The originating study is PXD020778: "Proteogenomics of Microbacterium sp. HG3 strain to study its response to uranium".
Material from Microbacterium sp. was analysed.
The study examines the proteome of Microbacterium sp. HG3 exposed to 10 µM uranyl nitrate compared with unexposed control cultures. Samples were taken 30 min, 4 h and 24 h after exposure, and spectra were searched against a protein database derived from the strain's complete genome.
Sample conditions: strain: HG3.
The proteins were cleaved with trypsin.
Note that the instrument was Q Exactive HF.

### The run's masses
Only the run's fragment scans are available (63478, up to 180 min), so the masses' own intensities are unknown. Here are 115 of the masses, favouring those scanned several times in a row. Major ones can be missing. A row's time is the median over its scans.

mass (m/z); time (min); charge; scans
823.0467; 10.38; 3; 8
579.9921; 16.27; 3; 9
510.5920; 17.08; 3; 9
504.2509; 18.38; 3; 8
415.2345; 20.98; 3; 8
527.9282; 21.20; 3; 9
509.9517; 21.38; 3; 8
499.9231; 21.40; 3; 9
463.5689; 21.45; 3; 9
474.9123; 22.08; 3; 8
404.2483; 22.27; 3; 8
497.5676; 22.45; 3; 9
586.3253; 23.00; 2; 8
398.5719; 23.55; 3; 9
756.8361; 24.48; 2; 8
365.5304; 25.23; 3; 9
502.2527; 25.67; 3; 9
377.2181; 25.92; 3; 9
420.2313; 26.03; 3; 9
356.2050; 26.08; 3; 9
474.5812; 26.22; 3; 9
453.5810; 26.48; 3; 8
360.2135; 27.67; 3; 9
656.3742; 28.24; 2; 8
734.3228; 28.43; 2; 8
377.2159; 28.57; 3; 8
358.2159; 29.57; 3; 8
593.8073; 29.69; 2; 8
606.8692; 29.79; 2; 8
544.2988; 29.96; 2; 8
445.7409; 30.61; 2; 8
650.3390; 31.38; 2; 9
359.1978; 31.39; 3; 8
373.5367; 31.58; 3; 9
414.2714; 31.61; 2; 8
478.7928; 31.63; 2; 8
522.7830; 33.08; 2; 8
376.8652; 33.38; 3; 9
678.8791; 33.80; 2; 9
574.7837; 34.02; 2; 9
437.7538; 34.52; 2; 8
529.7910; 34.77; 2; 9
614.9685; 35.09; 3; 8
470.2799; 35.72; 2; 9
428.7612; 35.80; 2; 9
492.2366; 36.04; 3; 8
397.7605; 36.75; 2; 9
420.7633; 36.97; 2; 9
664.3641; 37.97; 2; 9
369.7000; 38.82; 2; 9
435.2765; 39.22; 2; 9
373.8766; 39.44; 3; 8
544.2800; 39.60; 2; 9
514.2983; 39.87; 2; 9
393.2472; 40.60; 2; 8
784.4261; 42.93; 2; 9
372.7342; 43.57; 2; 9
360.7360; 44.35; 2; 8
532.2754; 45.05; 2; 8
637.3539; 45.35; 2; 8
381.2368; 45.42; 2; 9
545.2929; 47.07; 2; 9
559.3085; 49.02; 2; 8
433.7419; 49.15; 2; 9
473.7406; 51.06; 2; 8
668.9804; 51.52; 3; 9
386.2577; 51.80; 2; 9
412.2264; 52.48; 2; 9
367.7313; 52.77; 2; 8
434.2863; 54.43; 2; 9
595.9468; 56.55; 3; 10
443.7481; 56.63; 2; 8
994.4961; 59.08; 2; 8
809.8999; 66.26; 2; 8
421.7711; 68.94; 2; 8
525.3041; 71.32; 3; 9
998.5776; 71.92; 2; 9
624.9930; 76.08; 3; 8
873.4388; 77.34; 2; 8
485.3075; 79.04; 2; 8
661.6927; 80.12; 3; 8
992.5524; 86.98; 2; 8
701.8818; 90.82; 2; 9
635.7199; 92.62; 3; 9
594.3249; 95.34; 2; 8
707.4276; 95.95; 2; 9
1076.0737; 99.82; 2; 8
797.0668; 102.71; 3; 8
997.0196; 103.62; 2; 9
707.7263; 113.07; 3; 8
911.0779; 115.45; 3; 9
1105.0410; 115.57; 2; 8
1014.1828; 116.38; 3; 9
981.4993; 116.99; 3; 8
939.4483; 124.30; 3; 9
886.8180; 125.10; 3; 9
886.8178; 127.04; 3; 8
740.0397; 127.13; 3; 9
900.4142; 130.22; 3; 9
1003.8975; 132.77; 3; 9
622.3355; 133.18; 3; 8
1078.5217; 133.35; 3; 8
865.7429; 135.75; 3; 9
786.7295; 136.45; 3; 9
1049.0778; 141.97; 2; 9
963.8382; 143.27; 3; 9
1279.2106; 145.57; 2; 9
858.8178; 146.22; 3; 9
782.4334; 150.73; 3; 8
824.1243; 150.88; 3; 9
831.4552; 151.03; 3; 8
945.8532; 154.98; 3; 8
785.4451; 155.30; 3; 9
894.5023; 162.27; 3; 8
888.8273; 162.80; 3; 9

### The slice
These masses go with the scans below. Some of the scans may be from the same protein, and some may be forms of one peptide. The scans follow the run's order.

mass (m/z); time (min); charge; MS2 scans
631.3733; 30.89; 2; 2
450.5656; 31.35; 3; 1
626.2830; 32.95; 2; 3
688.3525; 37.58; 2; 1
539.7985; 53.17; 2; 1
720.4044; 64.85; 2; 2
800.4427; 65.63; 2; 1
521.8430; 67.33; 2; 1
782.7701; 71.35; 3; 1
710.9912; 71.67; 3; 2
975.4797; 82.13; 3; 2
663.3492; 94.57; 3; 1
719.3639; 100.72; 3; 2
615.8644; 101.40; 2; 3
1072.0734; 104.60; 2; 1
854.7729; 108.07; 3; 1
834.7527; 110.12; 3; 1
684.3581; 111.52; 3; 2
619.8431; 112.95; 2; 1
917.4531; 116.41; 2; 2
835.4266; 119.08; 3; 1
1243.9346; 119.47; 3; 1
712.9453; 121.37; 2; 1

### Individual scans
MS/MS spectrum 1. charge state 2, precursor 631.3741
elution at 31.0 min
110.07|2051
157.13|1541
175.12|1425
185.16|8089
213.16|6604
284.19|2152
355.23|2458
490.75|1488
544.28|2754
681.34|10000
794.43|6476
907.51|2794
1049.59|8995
Assigned peaks:
ion	m/z
y6	681.34
y10	1049.59
a2	185.16
b2	213.16
y7	794.43
y8	907.51
y5	544.28
b4	355.23
b3	284.19
imm. H	110.07
y1	175.12
Match: IVAALLHSNAPR - 99%

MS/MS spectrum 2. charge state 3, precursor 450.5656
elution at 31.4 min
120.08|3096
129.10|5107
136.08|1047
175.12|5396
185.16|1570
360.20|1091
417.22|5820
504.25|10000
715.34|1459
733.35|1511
Assigned peaks:
ion	m/z
y5	504.25
y4	417.22
y1	175.12
imm. F	120.08
b7	733.35
b7-H2O	715.34
y3	360.20
Match: EKDFAAALSGGQR - 90%

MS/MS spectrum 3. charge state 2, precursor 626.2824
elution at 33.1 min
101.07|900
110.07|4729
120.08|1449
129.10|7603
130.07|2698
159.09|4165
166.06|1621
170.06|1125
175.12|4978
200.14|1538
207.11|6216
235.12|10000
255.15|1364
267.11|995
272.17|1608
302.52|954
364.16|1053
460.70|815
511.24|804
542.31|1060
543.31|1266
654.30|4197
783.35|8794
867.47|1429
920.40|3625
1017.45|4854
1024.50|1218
Assigned peaks:
ion	m/z
int. PH	235.12
y7	783.35
a2	207.11
y1	175.12
y9	1017.45
imm. H	110.07
y6	654.30
y8	920.40
imm. F	120.08
b6-H2O++	364.16
int. HE	267.11
y8++	460.70
Match: SFPHEFSGGMR - 90%

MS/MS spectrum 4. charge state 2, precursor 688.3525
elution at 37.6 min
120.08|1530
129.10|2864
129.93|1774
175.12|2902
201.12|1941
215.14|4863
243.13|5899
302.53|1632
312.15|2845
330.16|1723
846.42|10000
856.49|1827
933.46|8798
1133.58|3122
Assigned peaks:
ion	m/z
y8	846.42
y9	933.46
b2	243.13
a2	215.14
y11	1133.58
y1	175.12
b3-H2O	312.15
int. SI	201.12
b3	330.16
Match: IESISPTSGDTIR - 90%

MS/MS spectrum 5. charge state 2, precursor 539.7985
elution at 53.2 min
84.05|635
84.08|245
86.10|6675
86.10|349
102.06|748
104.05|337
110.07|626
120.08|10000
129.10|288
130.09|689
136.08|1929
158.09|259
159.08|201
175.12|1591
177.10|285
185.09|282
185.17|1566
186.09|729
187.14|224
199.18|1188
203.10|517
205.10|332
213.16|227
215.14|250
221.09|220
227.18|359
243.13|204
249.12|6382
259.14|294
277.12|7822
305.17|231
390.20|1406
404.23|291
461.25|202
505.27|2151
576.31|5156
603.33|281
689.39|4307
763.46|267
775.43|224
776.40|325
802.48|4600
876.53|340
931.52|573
Assigned peaks:
ion	m/z
imm. F	120.08
b2	277.12
imm. L/I	86.10
a2	249.12
y5	576.31
y7	802.48
y6	689.39
y4	505.27
y1	175.12
b3	390.20
int. LL-CO	199.18
imm. E	102.06
imm. E-H2O	84.05
y8	931.52
int. LL	227.18
y2-NH3	259.14
y3	404.23
y1-NH3	158.09
int. EL-CO	215.14
int. EL	243.13
Match: FELLATQTR - 99%
Protein: 2-isopropylmalate synthase (leuA, A0AAJ5VDW3, Microbacterium maritypicum)

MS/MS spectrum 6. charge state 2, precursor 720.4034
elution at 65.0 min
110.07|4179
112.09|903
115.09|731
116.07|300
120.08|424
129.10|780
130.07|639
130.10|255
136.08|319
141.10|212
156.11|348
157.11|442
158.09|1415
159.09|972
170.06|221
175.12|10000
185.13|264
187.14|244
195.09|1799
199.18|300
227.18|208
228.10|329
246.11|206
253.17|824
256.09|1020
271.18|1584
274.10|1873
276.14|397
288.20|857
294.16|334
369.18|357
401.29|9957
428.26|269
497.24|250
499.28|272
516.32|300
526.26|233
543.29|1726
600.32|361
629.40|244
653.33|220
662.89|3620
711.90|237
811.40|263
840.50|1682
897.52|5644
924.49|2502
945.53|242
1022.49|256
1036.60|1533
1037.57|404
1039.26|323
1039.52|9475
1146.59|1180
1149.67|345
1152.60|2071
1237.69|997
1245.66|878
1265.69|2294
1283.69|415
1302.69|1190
Assigned peaks:
ion	m/z
y1	175.12
y3	401.29
b10	1039.52
y8	897.52
y12++	662.89
b9	924.49
b12	1265.69
b11	1152.60
b3	274.10
b5	543.29
y7	840.50
y2-NH3	271.18
y9-NH3	1036.60
y1-NH3	158.09
b3-H2O	256.09
a12	1237.69
imm. R-NH3	112.09
y2	288.20
y1-H2O	157.11
b6	600.32
b4-H2O	369.18
y10-NH3	1149.67
y4	516.32
int. LL-CO	199.18
y4-NH3	499.28
int. GTLR	428.26
b8	811.40
b10-NH3	1022.49
y5	629.40
precursor-NH3++	711.90
b5-NH3	526.26
int. LL	227.18
a3	246.11
Match: DGTLRGPNLDLLR - 85%; alternatively DGTLRGPNIDLLR - 10%
Protein: 1-(5-phosphoribosyl)-5-[(5-phosphoribosylamino)methylideneamino] imidazole-4-carboxamide isomerase (hisA, A0A2T7WXW8, Microbacterium testaceum)

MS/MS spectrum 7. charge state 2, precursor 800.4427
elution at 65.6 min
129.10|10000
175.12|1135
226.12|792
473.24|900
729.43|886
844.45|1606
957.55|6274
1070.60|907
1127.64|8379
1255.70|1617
Assigned peaks:
ion	m/z
y11	1127.64
y9	957.55
y12	1255.70
y8	844.45
y1	175.12
b4	473.24
y7	729.43
Match: TDKQGIIDIALEGAR - 99%
Protein: 2-isopropylmalate synthase (leuA, A0AAJ5VDW3, Microbacterium maritypicum)

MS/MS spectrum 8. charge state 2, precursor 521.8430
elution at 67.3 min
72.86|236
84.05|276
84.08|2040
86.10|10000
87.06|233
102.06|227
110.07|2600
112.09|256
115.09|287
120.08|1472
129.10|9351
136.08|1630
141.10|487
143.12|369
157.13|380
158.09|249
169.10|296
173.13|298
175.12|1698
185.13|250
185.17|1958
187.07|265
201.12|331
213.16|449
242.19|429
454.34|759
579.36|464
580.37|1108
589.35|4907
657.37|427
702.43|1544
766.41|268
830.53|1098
Assigned peaks:
ion	m/z
imm. L/I	86.10
y5	589.35
imm. K-NH3	84.08
a2	185.17
y1	175.12
y6	702.43
imm. F	120.08
y7	830.53
b4	454.34
b2	213.16
int. LK	242.19
imm. R-NH3	112.09
y1-NH3	158.09
Match: VLKLPIFGR - 99%
Protein: RNA methyltransferase (NMQ05_06610, A0ACD4BAA6, Microbacterium maritypicum)

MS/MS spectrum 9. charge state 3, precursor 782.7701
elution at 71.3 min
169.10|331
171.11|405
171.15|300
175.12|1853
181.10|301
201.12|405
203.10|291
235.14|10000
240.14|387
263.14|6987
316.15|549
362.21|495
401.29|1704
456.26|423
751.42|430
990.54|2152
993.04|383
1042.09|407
Assigned peaks:
ion	m/z
a2	235.14
b2	263.14
y1	175.12
y3	401.29
int. VTD	316.15
b3	362.21
y19++	1042.09
int. VT	201.12
Match: YVVTDVTKDGTLRGPNLDLLR with an M+1 precursor - 60%
Protein: 1-(5-phosphoribosyl)-5-[(5-phosphoribosylamino)methylideneamino] imidazole-4-carboxamide isomerase (hisA, A0A2T7WXW8, Microbacterium testaceum), if the peptide is right

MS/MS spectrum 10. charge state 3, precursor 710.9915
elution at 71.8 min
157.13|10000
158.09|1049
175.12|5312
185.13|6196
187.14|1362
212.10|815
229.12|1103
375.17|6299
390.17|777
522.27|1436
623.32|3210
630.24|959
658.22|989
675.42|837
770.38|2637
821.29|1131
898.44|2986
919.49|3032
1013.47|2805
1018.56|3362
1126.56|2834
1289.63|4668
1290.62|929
Assigned peaks:
ion	m/z
a2	157.13
b2	185.13
y1	175.12
y10	1289.63
y5	623.32
y7	898.44
y9	1126.56
y8	1013.47
y6	770.38
y4	522.27
int. LD	229.12
y1-NH3	158.09
Match: LASDC(+57.02)TGHYLDQFTFAER - 99%
Protein: PLP-dependent cysteine synthase family protein (NMQ05_16115, A0ACD4B5K6, Microbacterium maritypicum)

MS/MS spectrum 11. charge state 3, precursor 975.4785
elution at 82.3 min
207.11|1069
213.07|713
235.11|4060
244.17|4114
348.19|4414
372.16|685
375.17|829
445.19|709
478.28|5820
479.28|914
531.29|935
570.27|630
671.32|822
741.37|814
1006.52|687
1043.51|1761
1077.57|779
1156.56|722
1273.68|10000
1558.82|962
Assigned peaks:
ion	m/z
y4	478.28
b3	348.19
y2	244.17
b2	235.11
y10	1043.51
a2	207.11
int. TSW	375.17
Match: YALITSWTSGPELDAYIAANHGDPHPK - 60%

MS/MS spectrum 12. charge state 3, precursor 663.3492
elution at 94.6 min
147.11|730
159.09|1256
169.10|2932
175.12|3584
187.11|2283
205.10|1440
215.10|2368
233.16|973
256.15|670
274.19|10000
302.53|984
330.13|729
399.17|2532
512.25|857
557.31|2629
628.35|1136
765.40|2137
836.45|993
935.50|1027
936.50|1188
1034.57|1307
Assigned peaks:
ion	m/z
y2	274.19
y1	175.12
int. AP	169.10
y5	557.31
int. DPW	399.17
b2	215.10
a2	187.11
y7	765.40
y10	1034.57
imm. W	159.09
y9 isotope	936.50
y6	628.35
y9	935.50
y8	836.45
int. PWDL	512.25
b3	330.13
Match: VDDPWDLIVVAHAPADVR - 99%

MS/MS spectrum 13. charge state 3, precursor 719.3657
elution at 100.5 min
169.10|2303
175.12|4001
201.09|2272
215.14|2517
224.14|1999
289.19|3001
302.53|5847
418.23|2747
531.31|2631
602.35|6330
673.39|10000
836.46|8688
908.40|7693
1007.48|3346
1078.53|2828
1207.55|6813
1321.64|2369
Assigned peaks:
ion	m/z
y7	673.39
y8	836.46
b8	908.40
b11	1207.55
y6	602.35
b9	1007.48
y3	289.19
y4	418.23
y5	531.31
int. AE	201.09
Match: KSGEYVEDVAELYAAIEAAK - 90%

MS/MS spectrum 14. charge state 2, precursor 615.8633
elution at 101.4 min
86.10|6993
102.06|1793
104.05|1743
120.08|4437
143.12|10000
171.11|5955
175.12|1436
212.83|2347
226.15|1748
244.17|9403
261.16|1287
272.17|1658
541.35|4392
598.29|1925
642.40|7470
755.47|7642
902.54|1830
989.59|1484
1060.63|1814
Assigned peaks:
ion	m/z
a2	143.12
y7	755.47
y6	642.40
imm. L/I	86.10
b2	171.11
imm. F	120.08
y5	541.35
y8	902.54
y10	1060.63
y2	272.17
y9	989.59
y1	175.12
int. FL	261.16
Match: GIASFLTGVLPR - 99%

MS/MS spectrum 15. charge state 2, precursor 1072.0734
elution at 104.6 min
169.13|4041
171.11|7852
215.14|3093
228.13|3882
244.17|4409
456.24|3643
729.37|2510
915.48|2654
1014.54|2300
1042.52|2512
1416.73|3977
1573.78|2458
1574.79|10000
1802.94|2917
Assigned peaks:
ion	m/z
y16 isotope	1574.79
b2	171.11
y2	244.17
b3	228.13
b5	456.24
y9	915.48
y7	729.37
y16	1573.78
y10	1014.54
Match: AVGIDLGTTNSVVSVLEGGEPK with an M+1 precursor - 90%
Protein: Chaperone protein DnaK (dnaK_2, A0A4Y4B644, Microbacterium maritypicum)

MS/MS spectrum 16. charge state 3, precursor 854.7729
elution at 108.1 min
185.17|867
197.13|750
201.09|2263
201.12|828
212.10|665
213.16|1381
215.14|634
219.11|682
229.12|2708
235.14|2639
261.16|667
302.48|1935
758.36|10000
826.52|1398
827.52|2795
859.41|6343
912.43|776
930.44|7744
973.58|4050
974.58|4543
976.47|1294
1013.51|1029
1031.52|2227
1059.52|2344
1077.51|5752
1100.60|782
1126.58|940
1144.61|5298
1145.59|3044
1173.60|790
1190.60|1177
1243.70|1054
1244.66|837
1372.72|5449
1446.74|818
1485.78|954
Assigned peaks:
ion	m/z
y6	758.36
y8	930.44
y7	859.41
y9	1077.51
b12	1372.72
b10	1144.61
int. VE	229.12
b2	201.09
b9	1031.52
int. IV	213.16
y10	1190.60
b9-H2O	1013.51
b10-H2O	1126.58
int. IV-CO	185.17
int. VE-CO	201.12
y8-H2O	912.43
int. LT-H2O	197.13
int. FA	219.11
int. LF	261.16
int. PN	212.10
int. LT	215.14
Match: EALTYRPEAIVELFATPNGWER - 90%
Protein: RNA methyltransferase (NMQ05_06610, A0ACD4BAA6, Microbacterium maritypicum)

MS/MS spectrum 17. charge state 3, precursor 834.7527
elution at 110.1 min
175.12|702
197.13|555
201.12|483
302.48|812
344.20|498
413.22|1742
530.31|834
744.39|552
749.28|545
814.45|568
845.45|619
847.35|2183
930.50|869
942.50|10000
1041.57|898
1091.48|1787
Assigned peaks:
ion	m/z
y9	942.50
b8	847.35
b10	1091.48
y10	1041.57
y5	530.31
y1	175.12
y8	845.45
int. VP	197.13
y7	744.39
int. VPF	344.20
int. TV	201.12
Match: AGEDEVM(+15.99)VPFVSAIVPTVDVQAGR - 90%

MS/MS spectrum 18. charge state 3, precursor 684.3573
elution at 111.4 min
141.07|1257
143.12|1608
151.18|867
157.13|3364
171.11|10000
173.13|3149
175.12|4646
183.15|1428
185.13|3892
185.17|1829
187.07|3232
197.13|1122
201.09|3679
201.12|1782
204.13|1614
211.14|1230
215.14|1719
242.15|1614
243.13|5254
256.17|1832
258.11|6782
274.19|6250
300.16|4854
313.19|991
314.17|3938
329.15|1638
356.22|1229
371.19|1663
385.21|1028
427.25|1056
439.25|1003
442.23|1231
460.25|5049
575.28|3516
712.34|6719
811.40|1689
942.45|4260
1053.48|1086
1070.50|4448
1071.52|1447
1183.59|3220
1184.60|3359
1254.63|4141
Assigned peaks:
ion	m/z
b2	171.11
int. GEA	258.11
y6	712.34
y2	274.19
int. LE	243.13
y4	460.25
b3	300.16
y1	175.12
y9	1070.50
y8	942.45
y11	1254.63
int. ALE	314.17
int. AL	185.13
int. EA	201.09
y5	575.28
int. AL-CO	157.13
int. GE	187.07
y10	1183.59
int. AAL	256.17
int. LE-CO	215.14
y7	811.40
b4	371.19
int. GEAA	329.15
int. LQ	242.15
a2	143.12
b5	442.23
int. LEL	356.22
y9-NH3	1053.48
int. ALEL	427.25
int. EAAL	385.21
int. ALQ	313.19
Match: LGEAALELALQMVHDGEVR - 99%

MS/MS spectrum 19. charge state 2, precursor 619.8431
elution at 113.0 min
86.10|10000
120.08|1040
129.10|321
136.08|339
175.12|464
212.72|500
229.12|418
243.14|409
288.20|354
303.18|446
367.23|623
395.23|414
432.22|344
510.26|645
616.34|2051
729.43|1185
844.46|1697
Against scan 7, the neutral mass is about 361.20 Da lighter. The peaks in common include that scan's y1, y7 and y8.
Assigned peaks:
ion	m/z
imm. L/I	86.10
y6	616.34
y8	844.46
y7	729.43
b5	510.26
a4	367.23
y1	175.12
y3	303.18
int. ID	229.12
b4	395.23
int. LE	243.14
y4	432.22
Match: (-17.03)-QGIIDIALEGAR - 99%
Protein: 2-isopropylmalate synthase (leuA, A0AAJ5VDW3, Microbacterium maritypicum)

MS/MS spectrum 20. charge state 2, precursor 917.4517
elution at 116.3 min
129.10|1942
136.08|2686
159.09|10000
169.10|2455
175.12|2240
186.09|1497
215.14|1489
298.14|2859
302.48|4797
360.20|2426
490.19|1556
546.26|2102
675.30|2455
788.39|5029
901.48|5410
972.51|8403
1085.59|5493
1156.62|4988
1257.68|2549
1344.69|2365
Assigned peaks:
ion	m/z
imm. W	159.09
y9	972.51
y10	1085.59
y8	901.48
y7	788.39
y11	1156.62
y12	1257.68
y6	675.30
y3	360.20
y13	1344.69
y1	175.12
y5	546.26
b4	490.19
int. AN	186.09
Match: SDWTSTAIALLEADANR - 99%
Protein: PLP-dependent cysteine synthase family protein (NMQ05_16115, A0ACD4B5K6, Microbacterium maritypicum)

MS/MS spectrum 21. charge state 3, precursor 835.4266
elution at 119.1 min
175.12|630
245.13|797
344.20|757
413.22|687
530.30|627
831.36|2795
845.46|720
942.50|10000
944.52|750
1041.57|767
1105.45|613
Assigned peaks:
ion	m/z
y9	942.50
int. PF	245.13
y10	1041.57
int. VPF	344.20
y1	175.12
y5	530.30
Match: AGEDEVM(+15.99)VPFVSAIVPTVDVQAGR with an M+2 precursor - 55%; alternatively AGEDEVMVP(+15.99)FVSAIVPTVDVQAGR with an M+2 precursor - 5%

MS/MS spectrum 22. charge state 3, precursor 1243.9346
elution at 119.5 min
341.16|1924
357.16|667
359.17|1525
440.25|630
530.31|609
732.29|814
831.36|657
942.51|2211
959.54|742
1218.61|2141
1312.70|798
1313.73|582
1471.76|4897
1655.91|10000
Assigned peaks:
ion	m/z
y16	1471.76
y10-NH3	942.51
y13	1218.61
b3-H2O	341.16
b3	359.17
y10	959.54
int. PQLT	440.25
Match: ATWLPQLTAMSEFGGYC(+57.02)LTEPGVGSDAANVATSAVR with an M+2 precursor - 60%

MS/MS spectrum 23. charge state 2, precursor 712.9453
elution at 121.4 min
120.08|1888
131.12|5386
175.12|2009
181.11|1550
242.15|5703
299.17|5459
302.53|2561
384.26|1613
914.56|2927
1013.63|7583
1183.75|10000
Assigned peaks:
ion	m/z
y11	1183.75
y9	1013.63
b2	242.15
b3	299.17
y8	914.56
y1	175.12
y7-H2O++	384.26
Match: LQGIVESLLLLAR - 90%
Protein: histidine kinase (PWF71_17215, A0AAJ5VB45, Microbacterium maritypicum)

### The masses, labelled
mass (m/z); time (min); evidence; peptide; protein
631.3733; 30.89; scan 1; IVAALLHSNAPR; -
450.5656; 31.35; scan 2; EKDFAAALSGGQR; -
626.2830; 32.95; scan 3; SFPHEFSGGMR; -
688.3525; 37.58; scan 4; IESISPTSGDTIR; -
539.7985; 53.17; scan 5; FELLATQTR; leuA
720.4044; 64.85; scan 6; DGTLRGPNLDLLR; hisA
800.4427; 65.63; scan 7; TDKQGIIDIALEGAR; leuA
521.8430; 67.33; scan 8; VLKLPIFGR; RNA methyltransferase (A0ACD4BAA6)
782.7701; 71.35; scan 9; YVVTDVTKDGTLRGPNLDLLR with an M+1 precursor (uncertain); hisA, if the peptide is right
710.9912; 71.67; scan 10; LASDC(+57.02)TGHYLDQFTFAER; PLP-dependent cysteine synthase family protein (A0ACD4B5K6)
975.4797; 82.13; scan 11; YALITSWTSGPELDAYIAANHGDPHPK (uncertain); -
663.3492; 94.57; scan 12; VDDPWDLIVVAHAPADVR; -
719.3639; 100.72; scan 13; KSGEYVEDVAELYAAIEAAK; -
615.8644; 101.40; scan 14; GIASFLTGVLPR; -
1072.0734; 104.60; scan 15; AVGIDLGTTNSVVSVLEGGEPK with an M+1 precursor; Chaperone protein DnaK (A0A4Y4B644)
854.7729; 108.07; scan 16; EALTYRPEAIVELFATPNGWER; RNA methyltransferase (A0ACD4BAA6)
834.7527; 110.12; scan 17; AGEDEVM(+15.99)VPFVSAIVPTVDVQAGR; -
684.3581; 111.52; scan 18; LGEAALELALQMVHDGEVR; -
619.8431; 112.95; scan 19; (-17.03)-QGIIDIALEGAR; leuA
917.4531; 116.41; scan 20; SDWTSTAIALLEADANR; PLP-dependent cysteine synthase family protein (A0ACD4B5K6)
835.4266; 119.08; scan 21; AGEDEVM(+15.99)VPFVSAIVPTVDVQAGR with an M+2 precursor (uncertain); -
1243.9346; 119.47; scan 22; ATWLPQLTAMSEFGGYC(+57.02)LTEPGVGSDAANVATSAVR with an M+2 precursor (uncertain); -
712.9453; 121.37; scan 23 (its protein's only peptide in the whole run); LQGIVESLLLLAR; histidine kinase (A0AAJ5VB45) (rests on one peptide)

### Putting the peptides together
- Scans 5, 7 and 19: 3 peptides of 2-isopropylmalate synthase (leuA, A0AAJ5VDW3, Microbacterium maritypicum). These scans cover residues 151-165 and 466-474 of its 584 residues.
- Scans 8 and 16: 2 peptides of RNA methyltransferase (NMQ05_06610, A0ACD4BAA6, Microbacterium maritypicum). These scans cover residues 38-59 and 235-243 of its 270 residues.
- Scans 10 and 20: 2 peptides of PLP-dependent cysteine synthase family protein (NMQ05_16115, A0ACD4B5K6, Microbacterium maritypicum). These scans cover residues 2-18 and 136-153 of its 352 residues.